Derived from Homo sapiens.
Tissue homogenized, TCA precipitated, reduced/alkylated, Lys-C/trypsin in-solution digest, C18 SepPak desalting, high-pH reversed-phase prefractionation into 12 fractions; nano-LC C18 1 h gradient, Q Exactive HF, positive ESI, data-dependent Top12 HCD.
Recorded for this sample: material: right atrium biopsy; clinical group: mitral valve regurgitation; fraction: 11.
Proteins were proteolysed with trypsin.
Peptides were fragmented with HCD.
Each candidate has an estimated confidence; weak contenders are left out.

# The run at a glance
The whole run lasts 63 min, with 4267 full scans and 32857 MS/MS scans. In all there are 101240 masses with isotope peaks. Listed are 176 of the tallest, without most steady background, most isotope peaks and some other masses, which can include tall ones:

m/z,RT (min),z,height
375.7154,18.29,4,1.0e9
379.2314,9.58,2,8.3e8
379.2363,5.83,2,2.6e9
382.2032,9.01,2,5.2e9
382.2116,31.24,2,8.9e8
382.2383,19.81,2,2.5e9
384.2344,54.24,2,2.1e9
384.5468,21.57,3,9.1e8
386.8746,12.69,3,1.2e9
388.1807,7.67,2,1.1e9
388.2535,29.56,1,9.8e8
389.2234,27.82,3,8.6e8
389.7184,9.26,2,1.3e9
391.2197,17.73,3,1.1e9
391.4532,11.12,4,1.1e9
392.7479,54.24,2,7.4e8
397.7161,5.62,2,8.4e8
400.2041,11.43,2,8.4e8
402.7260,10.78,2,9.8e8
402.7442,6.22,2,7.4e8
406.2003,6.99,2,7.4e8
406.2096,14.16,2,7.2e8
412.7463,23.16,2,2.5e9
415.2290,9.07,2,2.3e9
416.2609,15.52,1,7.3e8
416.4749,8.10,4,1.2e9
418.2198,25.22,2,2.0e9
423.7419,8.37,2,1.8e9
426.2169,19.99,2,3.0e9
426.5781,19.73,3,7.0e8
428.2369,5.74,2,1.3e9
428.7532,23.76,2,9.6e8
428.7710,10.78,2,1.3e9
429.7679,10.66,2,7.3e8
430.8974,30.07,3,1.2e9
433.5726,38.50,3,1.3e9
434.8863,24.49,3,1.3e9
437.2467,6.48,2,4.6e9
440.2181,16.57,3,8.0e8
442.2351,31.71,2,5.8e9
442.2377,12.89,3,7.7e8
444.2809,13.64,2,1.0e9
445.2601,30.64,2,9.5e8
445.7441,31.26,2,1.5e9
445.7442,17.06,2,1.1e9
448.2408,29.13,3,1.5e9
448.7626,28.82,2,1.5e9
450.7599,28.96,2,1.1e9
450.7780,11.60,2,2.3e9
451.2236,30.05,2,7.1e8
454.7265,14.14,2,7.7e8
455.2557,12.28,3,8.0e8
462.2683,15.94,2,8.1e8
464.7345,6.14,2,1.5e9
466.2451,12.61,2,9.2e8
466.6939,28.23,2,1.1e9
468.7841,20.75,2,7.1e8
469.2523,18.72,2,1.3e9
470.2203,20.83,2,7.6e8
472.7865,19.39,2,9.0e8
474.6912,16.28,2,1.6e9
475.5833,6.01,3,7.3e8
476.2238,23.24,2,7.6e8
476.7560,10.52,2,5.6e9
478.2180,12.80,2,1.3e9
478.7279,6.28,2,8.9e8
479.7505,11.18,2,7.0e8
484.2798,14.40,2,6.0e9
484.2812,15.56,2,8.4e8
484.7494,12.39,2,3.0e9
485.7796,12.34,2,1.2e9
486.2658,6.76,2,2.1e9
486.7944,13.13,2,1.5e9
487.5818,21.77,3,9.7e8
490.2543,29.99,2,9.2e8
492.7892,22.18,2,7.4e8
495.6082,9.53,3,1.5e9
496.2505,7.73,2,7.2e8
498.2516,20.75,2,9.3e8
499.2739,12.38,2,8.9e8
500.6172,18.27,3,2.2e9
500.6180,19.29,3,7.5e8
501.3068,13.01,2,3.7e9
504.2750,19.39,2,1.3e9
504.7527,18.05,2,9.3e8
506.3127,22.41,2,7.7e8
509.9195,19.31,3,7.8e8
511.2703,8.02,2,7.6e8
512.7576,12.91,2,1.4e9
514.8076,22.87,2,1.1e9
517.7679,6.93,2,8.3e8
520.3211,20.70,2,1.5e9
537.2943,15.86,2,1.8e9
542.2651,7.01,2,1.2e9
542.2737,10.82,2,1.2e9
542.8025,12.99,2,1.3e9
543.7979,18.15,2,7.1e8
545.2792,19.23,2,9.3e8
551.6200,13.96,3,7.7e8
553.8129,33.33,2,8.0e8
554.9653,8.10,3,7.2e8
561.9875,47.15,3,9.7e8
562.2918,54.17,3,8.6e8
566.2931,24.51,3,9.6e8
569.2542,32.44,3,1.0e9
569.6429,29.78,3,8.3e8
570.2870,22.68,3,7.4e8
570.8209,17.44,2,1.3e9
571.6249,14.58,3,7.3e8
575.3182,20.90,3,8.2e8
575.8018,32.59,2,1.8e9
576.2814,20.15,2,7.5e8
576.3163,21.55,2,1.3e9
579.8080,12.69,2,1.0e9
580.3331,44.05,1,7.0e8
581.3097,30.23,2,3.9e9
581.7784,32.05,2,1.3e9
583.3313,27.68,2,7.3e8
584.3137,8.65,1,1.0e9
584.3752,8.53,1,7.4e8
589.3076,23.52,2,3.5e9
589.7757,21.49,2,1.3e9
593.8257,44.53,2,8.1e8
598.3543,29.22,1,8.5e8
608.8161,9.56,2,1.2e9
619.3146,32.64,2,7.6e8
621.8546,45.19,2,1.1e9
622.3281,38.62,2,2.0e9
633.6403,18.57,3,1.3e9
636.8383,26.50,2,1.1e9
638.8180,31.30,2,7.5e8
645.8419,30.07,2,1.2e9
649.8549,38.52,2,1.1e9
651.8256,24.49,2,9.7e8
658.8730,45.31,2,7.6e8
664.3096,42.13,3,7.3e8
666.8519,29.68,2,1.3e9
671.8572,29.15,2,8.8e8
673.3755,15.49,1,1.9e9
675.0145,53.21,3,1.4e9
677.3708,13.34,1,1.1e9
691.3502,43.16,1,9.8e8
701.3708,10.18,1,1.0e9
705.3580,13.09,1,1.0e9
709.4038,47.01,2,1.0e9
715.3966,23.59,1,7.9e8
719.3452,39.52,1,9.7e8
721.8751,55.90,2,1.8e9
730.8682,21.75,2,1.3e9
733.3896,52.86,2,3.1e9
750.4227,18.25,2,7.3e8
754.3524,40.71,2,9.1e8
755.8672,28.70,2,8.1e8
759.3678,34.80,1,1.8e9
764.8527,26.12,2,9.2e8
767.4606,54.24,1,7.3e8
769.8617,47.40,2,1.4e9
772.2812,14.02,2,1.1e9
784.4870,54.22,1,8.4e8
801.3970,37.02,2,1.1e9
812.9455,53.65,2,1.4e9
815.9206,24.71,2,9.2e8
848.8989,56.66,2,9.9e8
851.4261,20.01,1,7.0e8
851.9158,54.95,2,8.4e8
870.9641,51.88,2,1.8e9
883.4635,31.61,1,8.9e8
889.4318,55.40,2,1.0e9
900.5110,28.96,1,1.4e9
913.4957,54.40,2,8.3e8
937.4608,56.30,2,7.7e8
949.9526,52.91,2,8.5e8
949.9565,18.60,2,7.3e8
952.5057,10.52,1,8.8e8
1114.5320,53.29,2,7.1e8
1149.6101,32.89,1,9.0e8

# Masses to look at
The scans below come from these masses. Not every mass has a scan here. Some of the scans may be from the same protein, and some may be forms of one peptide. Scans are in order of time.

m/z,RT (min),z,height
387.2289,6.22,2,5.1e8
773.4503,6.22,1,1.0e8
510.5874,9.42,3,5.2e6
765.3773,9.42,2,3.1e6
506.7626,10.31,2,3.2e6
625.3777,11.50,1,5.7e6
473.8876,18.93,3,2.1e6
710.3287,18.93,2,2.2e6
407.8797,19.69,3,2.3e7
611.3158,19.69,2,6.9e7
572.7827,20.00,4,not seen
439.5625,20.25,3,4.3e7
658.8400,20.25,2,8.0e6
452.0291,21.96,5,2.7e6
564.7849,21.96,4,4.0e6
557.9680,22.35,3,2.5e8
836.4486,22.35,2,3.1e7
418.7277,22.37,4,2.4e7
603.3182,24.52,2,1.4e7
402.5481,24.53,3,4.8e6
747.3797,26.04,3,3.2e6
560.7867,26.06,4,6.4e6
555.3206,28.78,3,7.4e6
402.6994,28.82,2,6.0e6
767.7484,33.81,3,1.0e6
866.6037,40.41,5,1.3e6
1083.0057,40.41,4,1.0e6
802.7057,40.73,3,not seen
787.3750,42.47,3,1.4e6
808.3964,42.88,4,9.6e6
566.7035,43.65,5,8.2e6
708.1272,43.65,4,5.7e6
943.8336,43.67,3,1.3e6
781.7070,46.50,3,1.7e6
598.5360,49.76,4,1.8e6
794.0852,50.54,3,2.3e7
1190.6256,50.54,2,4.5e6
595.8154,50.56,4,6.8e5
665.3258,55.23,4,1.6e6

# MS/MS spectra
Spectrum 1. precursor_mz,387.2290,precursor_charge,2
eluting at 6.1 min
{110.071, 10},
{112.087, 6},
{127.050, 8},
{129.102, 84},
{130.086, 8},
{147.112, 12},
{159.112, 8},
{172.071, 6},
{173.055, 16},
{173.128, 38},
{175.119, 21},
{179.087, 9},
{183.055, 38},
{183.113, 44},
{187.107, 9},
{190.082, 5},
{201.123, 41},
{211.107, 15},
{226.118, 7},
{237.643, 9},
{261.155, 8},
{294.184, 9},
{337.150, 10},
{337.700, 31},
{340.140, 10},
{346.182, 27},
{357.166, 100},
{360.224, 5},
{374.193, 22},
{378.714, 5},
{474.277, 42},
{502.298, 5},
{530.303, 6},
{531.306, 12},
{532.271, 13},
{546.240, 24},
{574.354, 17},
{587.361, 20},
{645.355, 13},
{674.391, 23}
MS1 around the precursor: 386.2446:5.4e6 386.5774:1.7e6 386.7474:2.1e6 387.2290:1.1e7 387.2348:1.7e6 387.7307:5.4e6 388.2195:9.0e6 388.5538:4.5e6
Peptide: KLGDVNK (confidence 0.90)
Assignments: y1+ (147.11), y2+ (261.16), y3+ (360.22), y5+ (532.27), y6+ (645.36), y1-H2O+ (129.10), y1-NH3+ (130.09), p-NH3++ (378.71)

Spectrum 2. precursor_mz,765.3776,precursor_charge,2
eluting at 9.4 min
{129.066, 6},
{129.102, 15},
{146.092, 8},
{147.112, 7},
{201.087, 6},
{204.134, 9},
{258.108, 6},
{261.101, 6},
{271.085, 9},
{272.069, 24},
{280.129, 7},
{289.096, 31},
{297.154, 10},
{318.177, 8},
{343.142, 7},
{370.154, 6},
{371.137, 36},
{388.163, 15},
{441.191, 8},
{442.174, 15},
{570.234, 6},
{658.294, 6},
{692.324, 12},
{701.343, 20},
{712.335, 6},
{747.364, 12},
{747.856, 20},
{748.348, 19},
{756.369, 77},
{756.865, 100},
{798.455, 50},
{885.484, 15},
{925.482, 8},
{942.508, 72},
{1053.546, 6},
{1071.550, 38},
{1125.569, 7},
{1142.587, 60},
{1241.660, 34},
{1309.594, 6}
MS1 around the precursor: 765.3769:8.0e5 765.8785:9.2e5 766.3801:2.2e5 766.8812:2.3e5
Peptide: QC[Carbamidomethyl]VAEGSPQRVNGK (confidence 0.99)
Assignments: y1+ (147.11), y2+ (204.13), y3+ (318.18), y7+ (798.46), y8+ (885.48), y9+ (942.51), y10+ (1071.55), y11+ (1142.59), y12+ (1241.66), y13++ (701.34), b2+ (289.10), b3+ (388.16), b13++ (692.32), y1-H2O+ (129.10), y9-NH3+ (925.48), y10-H2O+ (1053.55), y11-NH3+ (1125.57), b2-H2O+ (271.09), b2-NH3+ (272.07), b3-H2O+ (370.15), b3-NH3+ (371.14), b4-H2O+ (441.19), b4-NH3+ (442.17), b5-H2O+ (570.23), b12-NH3+ (1309.59), a2+ (261.10), p-H2O++ (756.37), p-NH3++ (756.87), internal AE (201.09), internal AEG (258.11)

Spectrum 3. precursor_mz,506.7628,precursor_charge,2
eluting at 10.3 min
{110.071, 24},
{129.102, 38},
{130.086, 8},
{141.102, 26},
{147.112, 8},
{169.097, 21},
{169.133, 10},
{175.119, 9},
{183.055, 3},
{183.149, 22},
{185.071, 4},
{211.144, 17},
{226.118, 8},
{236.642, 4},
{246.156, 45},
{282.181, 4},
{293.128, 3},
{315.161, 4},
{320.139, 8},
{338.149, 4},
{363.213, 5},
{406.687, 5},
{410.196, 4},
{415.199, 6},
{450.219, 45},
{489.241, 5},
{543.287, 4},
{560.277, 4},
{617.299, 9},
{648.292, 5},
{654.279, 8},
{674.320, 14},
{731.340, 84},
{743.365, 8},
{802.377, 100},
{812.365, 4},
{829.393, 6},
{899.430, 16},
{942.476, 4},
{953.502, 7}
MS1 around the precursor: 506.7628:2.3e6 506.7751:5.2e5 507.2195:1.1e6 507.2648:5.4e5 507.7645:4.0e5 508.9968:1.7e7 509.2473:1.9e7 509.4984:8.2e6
Peptide: LPAGGGAQDAR (confidence 0.99)
Assignments: y1+ (175.12), y2+ (246.16), y4+ (489.24), y5+ (560.28), y6+ (617.30), y7+ (674.32), y8+ (731.34), y9+ (802.38), y10+ (899.43), y10++ (450.22), b2+ (211.14), b3+ (282.18), a2+ (183.15), internal PA-CO (141.10), internal PA (169.10), internal PAG (226.12)

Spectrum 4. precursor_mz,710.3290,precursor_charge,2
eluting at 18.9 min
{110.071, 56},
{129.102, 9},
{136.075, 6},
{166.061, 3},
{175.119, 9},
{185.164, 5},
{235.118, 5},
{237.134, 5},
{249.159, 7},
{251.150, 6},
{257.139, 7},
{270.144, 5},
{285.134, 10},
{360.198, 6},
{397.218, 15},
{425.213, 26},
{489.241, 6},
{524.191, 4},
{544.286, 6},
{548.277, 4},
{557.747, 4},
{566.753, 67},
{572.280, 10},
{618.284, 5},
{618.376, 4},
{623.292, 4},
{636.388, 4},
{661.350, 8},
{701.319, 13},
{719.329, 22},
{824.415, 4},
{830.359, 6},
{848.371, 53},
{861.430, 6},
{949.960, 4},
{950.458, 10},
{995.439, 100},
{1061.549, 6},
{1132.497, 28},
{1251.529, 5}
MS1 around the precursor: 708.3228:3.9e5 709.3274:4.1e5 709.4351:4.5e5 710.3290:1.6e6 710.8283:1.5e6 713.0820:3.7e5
Peptide: SSIHFETEEANR (confidence 0.99)
Assignments: y1+ (175.12), y3+ (360.20), y4+ (489.24), y5+ (618.28), y6+ (719.33), y7+ (848.37), y8+ (995.44), y9+ (1132.50), y9++ (566.75), y10++ (623.29), b4+ (425.21), b5+ (572.28), b6+ (701.32), y7-H2O+ (830.36), y9-H2O++ (557.75), b3-H2O+ (270.14), a4+ (397.22), a5+ (544.29), internal IH (251.15), internal HF-CO (257.14), internal HF (285.13), imm(H) (110.07)

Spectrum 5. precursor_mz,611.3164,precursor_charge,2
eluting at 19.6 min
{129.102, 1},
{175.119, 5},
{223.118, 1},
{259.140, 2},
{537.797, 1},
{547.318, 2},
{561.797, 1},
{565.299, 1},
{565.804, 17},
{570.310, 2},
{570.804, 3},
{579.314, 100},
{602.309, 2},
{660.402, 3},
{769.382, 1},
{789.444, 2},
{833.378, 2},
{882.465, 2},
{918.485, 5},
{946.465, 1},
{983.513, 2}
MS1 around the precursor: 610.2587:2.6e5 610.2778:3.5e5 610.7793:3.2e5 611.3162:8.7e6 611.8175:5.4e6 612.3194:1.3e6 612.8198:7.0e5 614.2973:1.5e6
Peptide: M[Oxidation]REELSALTR (confidence 0.99)
Assignments: y1+ (175.12), y5+ (547.32), y6+ (660.40), y7+ (789.44), y8+ (918.49), y9++ (537.80), b7+ (833.38), b8+ (946.47), y2-NH3+ (259.14), b7-CH4SO+ (769.38), b8-CH4SO+ (882.47), b9-CH4SO+ (983.51), p-CH4SO++ (579.31), p-H2O++ (602.31)

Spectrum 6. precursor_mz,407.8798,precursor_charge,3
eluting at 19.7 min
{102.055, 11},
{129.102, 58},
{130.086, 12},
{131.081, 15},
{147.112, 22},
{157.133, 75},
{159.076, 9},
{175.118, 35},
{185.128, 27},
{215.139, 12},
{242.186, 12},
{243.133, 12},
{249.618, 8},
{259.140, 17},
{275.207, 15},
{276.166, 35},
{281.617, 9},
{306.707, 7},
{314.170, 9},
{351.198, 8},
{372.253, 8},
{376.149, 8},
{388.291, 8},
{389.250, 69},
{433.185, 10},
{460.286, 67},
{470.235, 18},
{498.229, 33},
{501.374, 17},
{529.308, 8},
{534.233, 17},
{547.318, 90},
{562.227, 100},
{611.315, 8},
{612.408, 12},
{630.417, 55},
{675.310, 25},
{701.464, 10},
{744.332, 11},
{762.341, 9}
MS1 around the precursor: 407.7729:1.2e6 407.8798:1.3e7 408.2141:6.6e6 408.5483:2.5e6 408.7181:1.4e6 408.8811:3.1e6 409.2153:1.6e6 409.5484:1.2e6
Peptide: M[Oxidation]REELSALTR (confidence 0.99)
Assignments: y1+ (175.12), y2+ (276.17), y3+ (389.25), y4+ (460.29), y5+ (547.32), b3+ (433.19), b4+ (562.23), b4++ (281.62), b5+ (675.31), b6+ (762.34), y2-NH3+ (259.14), y5-H2O+ (529.31), b4-CH4SO+ (498.23), b6-H2O+ (744.33), a4+ (534.23), p++ (611.32), internal SA-CO (131.08), internal AL-CO (157.13), internal SA (159.08), internal AL (185.13), internal LT (215.14), internal EL (243.13), imm(E) (102.06)

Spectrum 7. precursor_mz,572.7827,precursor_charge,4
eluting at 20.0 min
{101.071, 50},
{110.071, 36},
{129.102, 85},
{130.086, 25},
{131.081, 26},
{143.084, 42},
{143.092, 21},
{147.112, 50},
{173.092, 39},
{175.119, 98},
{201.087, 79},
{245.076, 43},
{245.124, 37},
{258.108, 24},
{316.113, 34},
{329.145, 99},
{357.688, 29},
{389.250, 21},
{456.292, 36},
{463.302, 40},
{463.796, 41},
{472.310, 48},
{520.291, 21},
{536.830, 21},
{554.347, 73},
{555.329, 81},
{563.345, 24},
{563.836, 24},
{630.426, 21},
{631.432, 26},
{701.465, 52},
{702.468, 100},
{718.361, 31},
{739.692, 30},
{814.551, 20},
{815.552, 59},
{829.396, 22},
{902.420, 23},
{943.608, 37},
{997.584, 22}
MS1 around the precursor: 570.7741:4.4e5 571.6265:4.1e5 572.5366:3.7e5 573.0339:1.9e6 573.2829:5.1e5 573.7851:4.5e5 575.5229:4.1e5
Peptide: ASW[Dioxidation]TRPEKQETLDGHM[Oxidation]VVR (confidence 0.30); or DESGTASFEKLRDSDYNLLK (confidence 0.05); or another sequence or form (confidence 0.65)
More than one sequence is compatible with the scan.
Assignments, taking the likeliest candidate: y1+ (175.12), y4+ (520.29), y6++ (357.69), y7+ (829.40), y18+++ (739.69), y4-CH4SO+ (456.29), a2+ (131.08), imm(Q) (101.07), imm(H) (110.07)

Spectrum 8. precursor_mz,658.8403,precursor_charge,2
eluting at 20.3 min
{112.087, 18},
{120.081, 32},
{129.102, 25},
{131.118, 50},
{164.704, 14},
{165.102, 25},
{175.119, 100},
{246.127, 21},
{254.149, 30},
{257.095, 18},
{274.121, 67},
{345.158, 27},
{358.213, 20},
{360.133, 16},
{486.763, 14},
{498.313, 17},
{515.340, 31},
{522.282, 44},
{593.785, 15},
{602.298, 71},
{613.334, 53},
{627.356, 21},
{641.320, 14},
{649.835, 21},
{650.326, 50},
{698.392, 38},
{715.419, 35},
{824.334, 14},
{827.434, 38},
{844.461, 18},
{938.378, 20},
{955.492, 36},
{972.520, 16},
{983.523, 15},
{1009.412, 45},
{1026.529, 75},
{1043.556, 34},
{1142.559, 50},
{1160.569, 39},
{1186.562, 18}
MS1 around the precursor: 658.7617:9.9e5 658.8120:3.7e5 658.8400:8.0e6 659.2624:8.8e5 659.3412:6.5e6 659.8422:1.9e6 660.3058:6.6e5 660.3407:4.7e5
Peptide: LC[Carbamidomethyl]AQEAEALRR (confidence 0.99)
Assignments: y1+ (175.12), y4+ (515.34), y6+ (715.42), y6++ (358.21), y7+ (844.46), y8+ (972.52), y8++ (486.76), y9+ (1043.56), y9++ (522.28), y10++ (602.30), b2+ (274.12), b3+ (345.16), b10+ (1142.56), y4-NH3+ (498.31), y5-NH3+ (627.36), y6-NH3+ (698.39), y7-NH3+ (827.43), y8-NH3+ (955.49), y9-NH3+ (1026.53), y10-NH3+ (1186.56), y10-NH3++ (593.79), a2+ (246.13), p-H2O++ (649.84), p-NH3++ (650.33), internal C[Carbamidomethyl]AQ (360.13), imm(R-NH3) (112.09)

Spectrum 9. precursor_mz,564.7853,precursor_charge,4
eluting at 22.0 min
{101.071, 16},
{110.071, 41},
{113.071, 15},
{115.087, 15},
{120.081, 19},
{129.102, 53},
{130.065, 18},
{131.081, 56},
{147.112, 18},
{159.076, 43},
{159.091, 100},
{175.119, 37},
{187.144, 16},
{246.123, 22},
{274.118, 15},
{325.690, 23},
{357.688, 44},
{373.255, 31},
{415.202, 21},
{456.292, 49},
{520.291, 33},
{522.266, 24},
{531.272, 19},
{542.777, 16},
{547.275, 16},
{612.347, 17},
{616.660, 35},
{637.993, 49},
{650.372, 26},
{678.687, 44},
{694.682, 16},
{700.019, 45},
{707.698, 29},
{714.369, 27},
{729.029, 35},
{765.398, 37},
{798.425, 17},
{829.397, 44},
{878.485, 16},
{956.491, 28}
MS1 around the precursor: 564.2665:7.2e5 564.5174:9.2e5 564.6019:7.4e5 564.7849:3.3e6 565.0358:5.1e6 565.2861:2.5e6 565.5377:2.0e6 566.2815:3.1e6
Peptide: ASWTRPEKQETLDGHM[Oxidation]VVR (confidence 0.99)
Assignments: y1+ (175.12), y3+ (373.26), y4+ (520.29), y6+ (714.37), y6++ (357.69), y7+ (829.40), y7++ (415.20), y9++ (522.27), y16+++ (637.99), y17+++ (700.02), y18+++ (729.03), b2+ (159.08), b8+ (956.49), b9++ (542.78), y4-CH4SO+ (456.29), y6-CH4SO+ (650.37), y6-CH4SO++ (325.69), y7-CH4SO+ (765.40), y8-CH4SO+ (878.49), a2+ (131.08), internal SW-CO (246.12), internal SW (274.12), imm(Q) (101.07), imm(H) (110.07), imm(W) (159.09)

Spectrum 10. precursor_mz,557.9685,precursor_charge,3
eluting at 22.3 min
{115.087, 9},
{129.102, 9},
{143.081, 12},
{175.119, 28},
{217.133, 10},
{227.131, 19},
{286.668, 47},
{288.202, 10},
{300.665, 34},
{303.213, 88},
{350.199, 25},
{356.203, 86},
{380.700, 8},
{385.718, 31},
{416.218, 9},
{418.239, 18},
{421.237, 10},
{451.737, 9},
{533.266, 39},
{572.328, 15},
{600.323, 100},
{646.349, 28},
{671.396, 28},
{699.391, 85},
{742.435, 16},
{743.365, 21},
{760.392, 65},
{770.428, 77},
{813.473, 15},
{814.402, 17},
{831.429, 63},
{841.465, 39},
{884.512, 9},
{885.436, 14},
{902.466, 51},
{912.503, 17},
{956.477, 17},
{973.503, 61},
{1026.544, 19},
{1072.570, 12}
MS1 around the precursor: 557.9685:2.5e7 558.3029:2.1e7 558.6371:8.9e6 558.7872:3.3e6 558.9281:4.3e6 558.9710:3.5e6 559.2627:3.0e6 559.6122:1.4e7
Peptide: RAQPFVAAANIDDKR (confidence 0.99)
Assignments: y1+ (175.12), y2+ (303.21), y3+ (418.24), y4+ (533.27), y5+ (646.35), y6+ (760.39), y6++ (380.70), y7+ (831.43), y7++ (416.22), y8+ (902.47), y8++ (451.74), y9+ (973.50), y10+ (1072.57), b3+ (356.20), b4++ (227.13), b5+ (600.32), b5++ (300.67), b6+ (699.39), b6++ (350.20), b7+ (770.43), b7++ (385.72), b8+ (841.47), b8++ (421.24), b9+ (912.50), b10+ (1026.54), y6-NH3+ (743.37), y7-NH3+ (814.40), y8-NH3+ (885.44), y9-NH3+ (956.48), a5+ (572.33), a6+ (671.40), a7+ (742.44), a8+ (813.47), a9+ (884.51), internal AA-CO (115.09), internal AA (143.08)

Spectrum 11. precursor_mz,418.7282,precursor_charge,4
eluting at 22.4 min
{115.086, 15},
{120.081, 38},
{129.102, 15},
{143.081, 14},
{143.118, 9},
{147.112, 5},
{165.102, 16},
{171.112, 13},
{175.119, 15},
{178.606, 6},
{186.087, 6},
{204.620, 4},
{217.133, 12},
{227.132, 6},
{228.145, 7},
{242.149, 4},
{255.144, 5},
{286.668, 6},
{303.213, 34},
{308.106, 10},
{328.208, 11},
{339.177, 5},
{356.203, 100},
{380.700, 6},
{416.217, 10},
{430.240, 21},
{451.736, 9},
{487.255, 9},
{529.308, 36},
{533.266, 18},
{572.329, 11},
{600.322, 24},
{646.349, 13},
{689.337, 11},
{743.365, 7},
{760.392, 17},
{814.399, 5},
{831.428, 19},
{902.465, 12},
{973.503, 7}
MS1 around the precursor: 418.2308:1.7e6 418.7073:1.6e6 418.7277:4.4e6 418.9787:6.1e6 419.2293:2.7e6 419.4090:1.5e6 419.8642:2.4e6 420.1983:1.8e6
The same neutral mass as scan 10, at another charge and at about the same time. Shared peaks include that scan's y5+, y6+, y6++, y7+, y7++, y8+, y8++ and y9+.
Peptide: RAQPFVAAANIDDKR (confidence 0.99)
Assignments: y1+ (175.12), y2+ (303.21), y4+ (533.27), y5+ (646.35), y6+ (760.39), y6++ (380.70), y7+ (831.43), y7++ (416.22), y8+ (902.47), y8++ (451.74), y9+ (973.50), y9++ (487.26), b2+ (228.15), b3+ (356.20), b3++ (178.61), b4++ (227.13), b5+ (600.32), y6-NH3+ (743.37), y7-NH3+ (814.40), b3-NH3+ (339.18), a3+ (328.21), a5+ (572.33), internal AA-CO (115.09), internal AA (143.08), internal VA-CO (143.12), internal VA (171.11), internal AN (186.09), internal VAA (242.15), imm(F) (120.08)

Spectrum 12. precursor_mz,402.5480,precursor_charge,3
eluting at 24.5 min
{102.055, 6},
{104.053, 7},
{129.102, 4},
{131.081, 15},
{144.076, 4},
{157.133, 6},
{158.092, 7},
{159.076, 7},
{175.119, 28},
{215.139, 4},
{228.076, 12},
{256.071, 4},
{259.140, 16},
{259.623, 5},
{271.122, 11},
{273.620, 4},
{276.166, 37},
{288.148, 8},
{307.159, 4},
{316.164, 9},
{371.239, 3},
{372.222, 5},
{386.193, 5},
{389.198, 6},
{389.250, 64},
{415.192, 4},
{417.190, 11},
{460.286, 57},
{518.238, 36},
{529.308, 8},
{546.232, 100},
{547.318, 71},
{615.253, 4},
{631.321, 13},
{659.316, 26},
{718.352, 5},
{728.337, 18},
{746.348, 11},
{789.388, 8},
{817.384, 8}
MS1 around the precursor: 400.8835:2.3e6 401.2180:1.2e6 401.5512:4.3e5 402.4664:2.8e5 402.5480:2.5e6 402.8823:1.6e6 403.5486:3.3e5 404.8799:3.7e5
Against scan 6, the neutral mass is about 16.00 Da lighter. Recurring here: scan 6's y1+, y2+, y3+, y4+ and y5+. Shifted by that mass, divided by the ion's charge: scan 6's b3+ to 417.19, b4+ to 546.23, b4++ to 273.62, b5+ to 659.32, b6+ to 746.35.
Peptide: MREELSALTR (confidence 0.99)
Assignments: y1+ (175.12), y2+ (276.17), y3+ (389.25), y4+ (460.29), y5+ (547.32), b2+ (288.15), b3+ (417.19), b4+ (546.23), b4++ (273.62), b5+ (659.32), b6+ (746.35), b7+ (817.38), y1-NH3+ (158.09), y2-NH3+ (259.14), y3-H2O+ (371.24), y3-NH3+ (372.22), y5-H2O+ (529.31), b2-NH3+ (271.12), b6-H2O+ (728.34), a3+ (389.20), a4+ (518.24), a5+ (631.32), a6+ (718.35), a7+ (789.39), internal SA-CO (131.08), internal SA (159.08), internal LT (215.14), internal REE (415.19), imm(E) (102.06), imm(M) (104.05)

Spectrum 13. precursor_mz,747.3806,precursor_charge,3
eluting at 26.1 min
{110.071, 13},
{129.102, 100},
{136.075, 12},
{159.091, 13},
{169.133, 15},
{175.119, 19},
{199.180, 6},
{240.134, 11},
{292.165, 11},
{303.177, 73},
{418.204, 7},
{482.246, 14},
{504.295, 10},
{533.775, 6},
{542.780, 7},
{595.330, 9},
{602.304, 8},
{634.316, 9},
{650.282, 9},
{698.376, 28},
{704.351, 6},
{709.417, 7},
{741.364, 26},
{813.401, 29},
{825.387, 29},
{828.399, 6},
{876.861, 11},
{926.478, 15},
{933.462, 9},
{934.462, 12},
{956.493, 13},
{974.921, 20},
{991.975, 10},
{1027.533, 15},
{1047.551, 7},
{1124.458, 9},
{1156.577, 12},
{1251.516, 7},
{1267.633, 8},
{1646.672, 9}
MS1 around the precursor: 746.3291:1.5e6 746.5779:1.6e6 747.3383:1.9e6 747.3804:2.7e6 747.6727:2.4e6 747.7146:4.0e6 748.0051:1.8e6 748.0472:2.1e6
Compared with scan 9, this peptide measures about 15.99 Da lighter. The peaks in common include that scan's b8+, b9++ and y1+. Moved by the same mass: scan 9's y4+ to 504.30, y6+ to 698.38, y7+ to 813.40.
Peptide: ASWTRPEKQETLDGHMVVR (confidence 0.99)
Assignments: y1+ (175.12), y4+ (504.30), y6+ (698.38), y7+ (813.40), y8+ (926.48), y9+ (1027.53), y10+ (1156.58), b5+ (602.30), b7+ (828.40), b8+ (956.49), b9++ (542.78), b9-H2O++ (533.78), imm(H) (110.07), imm(W) (159.09)

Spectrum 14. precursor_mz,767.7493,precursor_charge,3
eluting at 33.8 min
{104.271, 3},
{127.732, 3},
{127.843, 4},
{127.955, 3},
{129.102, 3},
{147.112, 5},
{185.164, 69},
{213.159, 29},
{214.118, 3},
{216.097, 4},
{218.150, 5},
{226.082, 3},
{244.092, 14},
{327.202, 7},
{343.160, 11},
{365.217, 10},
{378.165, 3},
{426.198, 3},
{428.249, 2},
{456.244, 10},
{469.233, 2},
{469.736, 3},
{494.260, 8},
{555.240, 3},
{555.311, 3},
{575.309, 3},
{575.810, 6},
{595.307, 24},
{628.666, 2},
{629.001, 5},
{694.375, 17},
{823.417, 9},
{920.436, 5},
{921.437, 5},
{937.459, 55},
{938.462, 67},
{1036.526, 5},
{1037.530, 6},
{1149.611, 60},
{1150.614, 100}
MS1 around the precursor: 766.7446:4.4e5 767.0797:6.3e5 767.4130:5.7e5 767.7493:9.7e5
Peptide: unassigned

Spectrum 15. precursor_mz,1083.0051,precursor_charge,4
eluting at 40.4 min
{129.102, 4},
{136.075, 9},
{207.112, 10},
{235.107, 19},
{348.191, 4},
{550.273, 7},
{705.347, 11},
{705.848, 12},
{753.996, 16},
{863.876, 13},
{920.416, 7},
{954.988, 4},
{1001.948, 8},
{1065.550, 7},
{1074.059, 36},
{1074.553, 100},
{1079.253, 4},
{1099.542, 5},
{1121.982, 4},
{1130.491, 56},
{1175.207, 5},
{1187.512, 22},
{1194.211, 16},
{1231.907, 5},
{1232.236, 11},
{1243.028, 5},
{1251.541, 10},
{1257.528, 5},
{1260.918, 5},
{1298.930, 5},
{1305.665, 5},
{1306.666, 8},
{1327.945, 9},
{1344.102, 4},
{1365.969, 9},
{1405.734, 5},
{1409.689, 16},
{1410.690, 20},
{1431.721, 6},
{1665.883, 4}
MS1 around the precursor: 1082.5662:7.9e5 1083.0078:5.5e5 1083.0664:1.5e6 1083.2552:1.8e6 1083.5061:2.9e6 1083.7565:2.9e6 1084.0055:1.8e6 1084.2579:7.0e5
Peptide: YALSNSIGPVREGSPDALQNPC[Carbamidomethyl]YIGTHGC[Carbamidomethyl]DTNAAC[Carbamidomethyl]RPGPR (confidence 0.90)
Assignments: y10+ (1099.54), y10++ (550.27), y16++ (863.88), y17++ (920.42), y18++ (1001.95), y20++ (1130.49), y20+++ (754.00), y21++ (1187.51), y22++ (1251.54), y32+++ (1175.21), y33+++ (1194.21), y34+++ (1231.91), y35+++ (1260.92), y36+++ (1298.93), y37+++ (1327.95), b2+ (235.11), b3+ (348.19), b14+ (1431.72), y20-NH3++ (1121.98), y22-NH3++ (1243.03), a2+ (207.11), imm(Y) (136.08), y34+++ M+1 (1232.24)

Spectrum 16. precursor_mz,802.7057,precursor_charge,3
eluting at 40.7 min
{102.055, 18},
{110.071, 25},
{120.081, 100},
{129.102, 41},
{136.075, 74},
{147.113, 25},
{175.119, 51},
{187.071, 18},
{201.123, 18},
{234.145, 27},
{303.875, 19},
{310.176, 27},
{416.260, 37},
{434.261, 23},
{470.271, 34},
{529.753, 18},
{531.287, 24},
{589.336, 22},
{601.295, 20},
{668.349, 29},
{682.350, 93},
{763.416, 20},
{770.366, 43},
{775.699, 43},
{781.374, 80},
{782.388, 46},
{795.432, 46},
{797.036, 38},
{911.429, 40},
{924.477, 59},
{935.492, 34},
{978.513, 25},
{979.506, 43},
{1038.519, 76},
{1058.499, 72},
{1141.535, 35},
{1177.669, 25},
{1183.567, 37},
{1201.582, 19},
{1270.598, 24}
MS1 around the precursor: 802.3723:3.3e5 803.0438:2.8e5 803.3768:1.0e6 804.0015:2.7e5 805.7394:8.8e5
Peptide: ERALPDIENYM[Oxidation]FENHDQLR (confidence 0.99)
Assignments: y1+ (175.12), y3+ (416.26), y4+ (531.29), y5+ (668.35), y6+ (782.39), y7+ (911.43), y8+ (1058.50), y8++ (529.75), b4+ (470.27), b6+ (682.35), b7+ (795.43), b8+ (924.48), b9+ (1038.52), b10+ (1201.58), b10++ (601.30), y9-CH4SO+ (1141.54), b10-H2O+ (1183.57), a1+ (102.06), p-CH4SO+++ (781.37), p-NH3+++ (797.04), imm(H) (110.07), imm(F) (120.08), imm(Y) (136.08)

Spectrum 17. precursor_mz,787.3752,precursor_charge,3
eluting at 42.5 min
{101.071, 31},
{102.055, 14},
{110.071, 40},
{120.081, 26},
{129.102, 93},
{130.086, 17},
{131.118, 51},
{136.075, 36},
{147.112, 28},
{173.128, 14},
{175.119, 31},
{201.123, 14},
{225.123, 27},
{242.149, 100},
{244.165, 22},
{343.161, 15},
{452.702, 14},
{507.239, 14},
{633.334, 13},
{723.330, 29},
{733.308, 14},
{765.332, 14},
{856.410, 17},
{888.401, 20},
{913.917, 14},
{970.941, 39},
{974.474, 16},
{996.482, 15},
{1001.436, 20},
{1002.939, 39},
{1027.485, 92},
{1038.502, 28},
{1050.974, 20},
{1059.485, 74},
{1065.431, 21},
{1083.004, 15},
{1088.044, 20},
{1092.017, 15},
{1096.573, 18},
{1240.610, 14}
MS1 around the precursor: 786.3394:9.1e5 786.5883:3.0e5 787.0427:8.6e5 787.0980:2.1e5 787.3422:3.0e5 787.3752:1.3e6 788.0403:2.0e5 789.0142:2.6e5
Peptide: IQLNDLERNPTGGADEWQM[Oxidation]R picked at isotope +1 (confidence 0.60); or IQLNDLERNPTGGADEW[Oxidation]QMR picked at isotope +1 (confidence 0.30)
The fragments leave the site open.
Assignments, taking the likeliest candidate: y1+ (175.12), y5+ (765.33), y9+ (1065.43), y15++ (888.40), y17++ (1002.94), y18++ (1059.49), b2+ (242.15), b9+ (1096.57), y9-CH4SO+ (1001.44), y15-CH4SO++ (856.41), y17-CH4SO++ (970.94), y18-CH4SO++ (1027.49), y18-NH3++ (1050.97), b2-NH3+ (225.12), internal LND (343.16), imm(Q) (101.07), imm(E) (102.06)

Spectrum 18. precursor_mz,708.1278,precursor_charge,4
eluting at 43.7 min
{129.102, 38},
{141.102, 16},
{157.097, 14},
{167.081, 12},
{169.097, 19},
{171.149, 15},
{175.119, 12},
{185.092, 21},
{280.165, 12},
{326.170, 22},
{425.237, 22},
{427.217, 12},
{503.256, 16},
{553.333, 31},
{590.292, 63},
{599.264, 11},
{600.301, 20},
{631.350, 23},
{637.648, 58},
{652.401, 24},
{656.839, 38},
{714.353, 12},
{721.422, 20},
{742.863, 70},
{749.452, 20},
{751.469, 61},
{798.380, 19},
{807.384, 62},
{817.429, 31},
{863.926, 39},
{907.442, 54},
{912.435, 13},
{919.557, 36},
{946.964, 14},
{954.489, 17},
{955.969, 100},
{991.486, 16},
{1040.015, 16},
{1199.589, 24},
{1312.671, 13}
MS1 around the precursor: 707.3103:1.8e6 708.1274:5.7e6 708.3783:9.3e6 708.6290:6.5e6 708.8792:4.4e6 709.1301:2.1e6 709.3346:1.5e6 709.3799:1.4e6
Peptide: VVKPLDVPAPSLEGDLGSTHWKEQAR (confidence 0.99)
Assignments: y1+ (175.12), y4+ (503.26), y5+ (631.35), y6+ (817.43), y7+ (954.49), y10+ (1199.59), y10++ (600.30), y11+ (1312.67), y11++ (656.84), y12++ (714.35), y13++ (742.86), y14++ (807.38), y15++ (863.93), y16++ (907.44), y17++ (955.97), y17+++ (637.65), y18++ (991.49), y19++ (1040.02), b6+ (652.40), b7+ (751.47), b9+ (919.56), y14-H2O++ (798.38), y17-H2O++ (946.96), a2+ (171.15), internal PA-CO (141.10), internal PS-CO (157.10), internal PS-H2O (167.08), internal PA (169.10), internal PS (185.09), internal PLD (326.17), internal PLDV (425.24), internal PSLE (427.22), internal PSLEGD (599.26)

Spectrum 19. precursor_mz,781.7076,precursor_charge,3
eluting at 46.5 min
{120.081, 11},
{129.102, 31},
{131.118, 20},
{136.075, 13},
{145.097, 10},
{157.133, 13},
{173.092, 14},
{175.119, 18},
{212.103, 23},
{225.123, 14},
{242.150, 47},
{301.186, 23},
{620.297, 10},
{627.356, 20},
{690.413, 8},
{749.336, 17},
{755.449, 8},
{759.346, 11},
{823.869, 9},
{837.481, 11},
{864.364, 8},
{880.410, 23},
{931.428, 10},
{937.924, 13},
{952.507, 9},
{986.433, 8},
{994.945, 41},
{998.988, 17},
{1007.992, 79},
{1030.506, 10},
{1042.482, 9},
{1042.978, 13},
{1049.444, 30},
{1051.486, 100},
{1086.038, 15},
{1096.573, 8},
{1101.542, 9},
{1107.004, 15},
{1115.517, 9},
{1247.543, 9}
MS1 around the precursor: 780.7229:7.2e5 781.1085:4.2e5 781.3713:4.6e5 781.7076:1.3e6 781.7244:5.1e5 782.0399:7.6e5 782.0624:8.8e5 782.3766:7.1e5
Peptide: IQLNDLERNPTGGADEWQMR (confidence 0.99)
Assignments: y1+ (175.12), y4+ (620.30), y5+ (749.34), y6+ (864.36), y9+ (1049.44), y11+ (1247.54), y13++ (759.35), y14++ (823.87), y15++ (880.41), y16++ (937.92), y17++ (994.95), y18++ (1051.49), y19++ (1115.52), b2+ (242.15), b9+ (1096.57), y17-NH3++ (986.43), y18-H2O++ (1042.48), y18-NH3++ (1042.98), y19-NH3++ (1107.00), b2-NH3+ (225.12), internal NP (212.10)

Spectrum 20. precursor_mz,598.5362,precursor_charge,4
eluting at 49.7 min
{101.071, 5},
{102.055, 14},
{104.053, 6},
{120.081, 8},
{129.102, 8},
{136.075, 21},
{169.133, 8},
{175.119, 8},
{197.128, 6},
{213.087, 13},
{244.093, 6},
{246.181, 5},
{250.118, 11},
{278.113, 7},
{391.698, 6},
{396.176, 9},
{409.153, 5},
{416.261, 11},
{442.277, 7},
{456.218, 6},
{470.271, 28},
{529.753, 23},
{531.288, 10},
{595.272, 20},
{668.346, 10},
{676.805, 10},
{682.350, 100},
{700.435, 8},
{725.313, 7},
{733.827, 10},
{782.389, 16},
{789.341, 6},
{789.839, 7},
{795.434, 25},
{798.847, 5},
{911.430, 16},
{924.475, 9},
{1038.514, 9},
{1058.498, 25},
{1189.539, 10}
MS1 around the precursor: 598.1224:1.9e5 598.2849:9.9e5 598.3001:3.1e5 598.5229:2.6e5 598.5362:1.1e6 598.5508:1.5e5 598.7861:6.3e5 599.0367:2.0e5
Peptide: ERALPDIENYMFENHDQLR picked at isotope +1 (confidence 0.99)
Assignments: y1+ (175.12), y3+ (416.26), y4+ (531.29), y5+ (668.35), y6+ (782.39), y6++ (391.70), y7+ (911.43), y7++ (456.22), y8+ (1058.50), y8++ (529.75), y9+ (1189.54), y9++ (595.27), y10++ (676.81), y11++ (733.83), b4+ (470.27), b6+ (682.35), b7+ (795.43), b8+ (924.48), b9+ (1038.51), y11-NH3++ (725.31), y12-H2O++ (789.34), y12-NH3++ (789.84), a1+ (102.06), a4+ (442.28), internal PD (213.09), internal EN (244.09), internal NY-CO (250.12), internal NY (278.11), internal NYM (409.15), imm(Q) (101.07), imm(M) (104.05), imm(F) (120.08), imm(Y) (136.08)

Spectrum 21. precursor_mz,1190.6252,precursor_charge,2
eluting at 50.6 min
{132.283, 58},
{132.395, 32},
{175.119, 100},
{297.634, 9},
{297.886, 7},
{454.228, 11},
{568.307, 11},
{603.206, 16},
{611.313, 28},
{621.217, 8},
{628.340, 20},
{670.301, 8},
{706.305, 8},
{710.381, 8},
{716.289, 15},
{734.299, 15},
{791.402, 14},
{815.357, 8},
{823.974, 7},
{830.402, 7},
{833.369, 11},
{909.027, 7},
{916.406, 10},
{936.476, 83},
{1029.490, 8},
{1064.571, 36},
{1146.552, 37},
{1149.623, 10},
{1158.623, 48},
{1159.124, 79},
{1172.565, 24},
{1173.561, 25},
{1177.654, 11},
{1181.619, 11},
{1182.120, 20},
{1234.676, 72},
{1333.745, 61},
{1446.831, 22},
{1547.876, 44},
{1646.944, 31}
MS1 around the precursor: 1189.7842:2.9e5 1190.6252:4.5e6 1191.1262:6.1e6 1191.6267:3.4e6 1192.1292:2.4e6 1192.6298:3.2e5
Peptide: EASM[Oxidation]EGIVTIVGLKPETTYAVR (confidence 0.99)
Assignments: y1+ (175.12), y6+ (710.38), y8+ (936.48), y9+ (1064.57), y10+ (1177.65), y11+ (1234.68), y12+ (1333.75), y13+ (1446.83), y14+ (1547.88), y15+ (1646.94), y15++ (823.97), y17++ (909.03), b6+ (621.22), b7+ (734.30), b8+ (833.37), b6-H2O+ (603.21), b7-CH4SO+ (670.30), b7-H2O+ (716.29), b8-H2O+ (815.36), b9-H2O+ (916.41), b10-H2O+ (1029.49), a7+ (706.31), p-CH4SO++ (1158.62), p-H2O++ (1181.62), p-CH4SO++ M+1 (1159.12), p-H2O++ M+1 (1182.12)

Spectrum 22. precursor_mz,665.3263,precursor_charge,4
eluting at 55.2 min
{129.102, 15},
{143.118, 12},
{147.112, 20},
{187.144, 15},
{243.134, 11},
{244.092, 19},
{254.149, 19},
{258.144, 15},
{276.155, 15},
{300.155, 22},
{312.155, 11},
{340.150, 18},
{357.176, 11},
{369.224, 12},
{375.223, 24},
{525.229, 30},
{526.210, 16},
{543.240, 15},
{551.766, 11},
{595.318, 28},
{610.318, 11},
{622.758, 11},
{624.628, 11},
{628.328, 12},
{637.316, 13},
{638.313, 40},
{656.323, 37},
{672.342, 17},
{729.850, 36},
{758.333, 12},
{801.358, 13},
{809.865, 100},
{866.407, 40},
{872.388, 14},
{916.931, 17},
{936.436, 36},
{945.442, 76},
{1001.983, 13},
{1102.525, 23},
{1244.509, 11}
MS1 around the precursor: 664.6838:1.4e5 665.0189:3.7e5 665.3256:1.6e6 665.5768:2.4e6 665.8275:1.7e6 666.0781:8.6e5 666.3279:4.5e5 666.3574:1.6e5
Peptide: QDLEGLIGTLC[Carbamidomethyl]DQIGHRDFDVEK (confidence 0.99)
Assignments: y1+ (147.11), y2+ (276.16), y3+ (375.22), y5+ (637.32), y9+ (1102.53), y9++ (551.77), y11++ (672.34), y12++ (729.85), y13++ (809.87), y14++ (866.41), y15++ (916.93), y16++ (945.44), y17++ (1001.98), b2+ (244.09), b3+ (357.18), b5+ (543.24), b6+ (656.32), y1-H2O+ (129.10), y2-H2O+ (258.14), y13-NH3++ (801.36), y16-H2O++ (936.44), b3-NH3+ (340.15), b5-H2O+ (525.23), b5-NH3+ (526.21), b6-H2O+ (638.31), a6+ (628.33), internal LE (243.13), internal LEG (300.16)

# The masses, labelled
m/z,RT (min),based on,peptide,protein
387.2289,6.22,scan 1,KLGDVNK,MYO18B
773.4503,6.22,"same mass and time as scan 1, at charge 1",KLGDVNK,MYO18B
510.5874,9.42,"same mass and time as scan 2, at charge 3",QC[Carbamidomethyl]VAEGSPQRVNGK,NID1
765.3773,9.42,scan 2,QC[Carbamidomethyl]VAEGSPQRVNGK,NID1
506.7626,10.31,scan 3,LPAGGGAQDAR,MYO18B
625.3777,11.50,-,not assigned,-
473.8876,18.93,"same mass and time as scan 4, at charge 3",SSIHFETEEANR,MYO18B
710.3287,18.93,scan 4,SSIHFETEEANR,MYO18B
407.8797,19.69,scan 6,M[Oxidation]REELSALTR,SYNM
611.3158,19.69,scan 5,M[Oxidation]REELSALTR,SYNM
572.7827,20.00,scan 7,ASW[Dioxidation]TRPEKQETLDGHM[Oxidation]VVR (only a guess),"NCAM1, if the peptide is right"
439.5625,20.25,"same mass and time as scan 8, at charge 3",LC[Carbamidomethyl]AQEAEALRR,SYNM
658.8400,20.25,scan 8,LC[Carbamidomethyl]AQEAEALRR,SYNM
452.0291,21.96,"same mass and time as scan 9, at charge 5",ASWTRPEKQETLDGHM[Oxidation]VVR,NCAM1
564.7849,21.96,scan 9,ASWTRPEKQETLDGHM[Oxidation]VVR,NCAM1
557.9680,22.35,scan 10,RAQPFVAAANIDDKR,PDLIM3 (or a close relative)
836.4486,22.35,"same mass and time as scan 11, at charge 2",RAQPFVAAANIDDKR,PDLIM3 (or a close relative)
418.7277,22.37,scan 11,RAQPFVAAANIDDKR,PDLIM3 (or a close relative)
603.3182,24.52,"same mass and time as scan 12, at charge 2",MREELSALTR,SYNM
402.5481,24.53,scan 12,MREELSALTR,SYNM
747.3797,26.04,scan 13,ASWTRPEKQETLDGHMVVR,NCAM1
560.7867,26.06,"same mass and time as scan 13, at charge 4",ASWTRPEKQETLDGHMVVR,NCAM1
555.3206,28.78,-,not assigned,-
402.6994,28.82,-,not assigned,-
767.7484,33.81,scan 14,not assigned,-
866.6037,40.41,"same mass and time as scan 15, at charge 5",YALSNSIGPVREGSPDALQNPC[Carbamidomethyl]YIGTHGC[Carbamidomethyl]DTNAAC[Carbamidomethyl]RPGPR,NID1
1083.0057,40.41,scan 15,YALSNSIGPVREGSPDALQNPC[Carbamidomethyl]YIGTHGC[Carbamidomethyl]DTNAAC[Carbamidomethyl]RPGPR,NID1
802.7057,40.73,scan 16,ERALPDIENYM[Oxidation]FENHDQLR,UNC45B
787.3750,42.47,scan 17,IQLNDLERNPTGGADEWQM[Oxidation]R picked at isotope +1 (site uncertain),MYO18B
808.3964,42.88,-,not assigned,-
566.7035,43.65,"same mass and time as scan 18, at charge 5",VVKPLDVPAPSLEGDLGSTHWKEQAR,SYNM
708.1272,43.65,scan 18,VVKPLDVPAPSLEGDLGSTHWKEQAR,SYNM
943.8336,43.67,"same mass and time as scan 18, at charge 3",VVKPLDVPAPSLEGDLGSTHWKEQAR,SYNM
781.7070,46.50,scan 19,IQLNDLERNPTGGADEWQMR,MYO18B
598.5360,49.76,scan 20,ERALPDIENYMFENHDQLR picked at isotope +1,UNC45B
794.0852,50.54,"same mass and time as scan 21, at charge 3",EASM[Oxidation]EGIVTIVGLKPETTYAVR,NCAM1
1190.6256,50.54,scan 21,EASM[Oxidation]EGIVTIVGLKPETTYAVR,NCAM1
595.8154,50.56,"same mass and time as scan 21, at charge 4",EASM[Oxidation]EGIVTIVGLKPETTYAVR,NCAM1
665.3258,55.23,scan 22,QDLEGLIGTLC[Carbamidomethyl]DQIGHRDFDVEK,MYO18B

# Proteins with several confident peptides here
- Scans 1, 3, 4, 17, 19 and 22: 5 peptides of Unconventional myosin-XVIIIb (MYO18B, Q8IUG5). These scans cover residues 1023-1033, 1487-1493, 1502-1521, 1776-1798 and 2471-2482 of its 2567 residues.
- Scans 2 and 15: 2 peptides of Nidogen-1 (NID1, P14543). These scans cover residues 424-437 and 651-690 of its 1247 residues.
- Scans 5, 6, 8, 12 and 18: 3 peptides of Synemin (SYNM, O15061). These scans cover residues 229-239, 887-912 and 964-973 of its 1565 residues.
- Scans 9, 13 and 21: 2 peptides of Neural cell adhesion molecule 1 (NCAM1, P13591). These scans cover residues 354-372 and 564-585 of its 858 residues. Scan 7 may belong here too.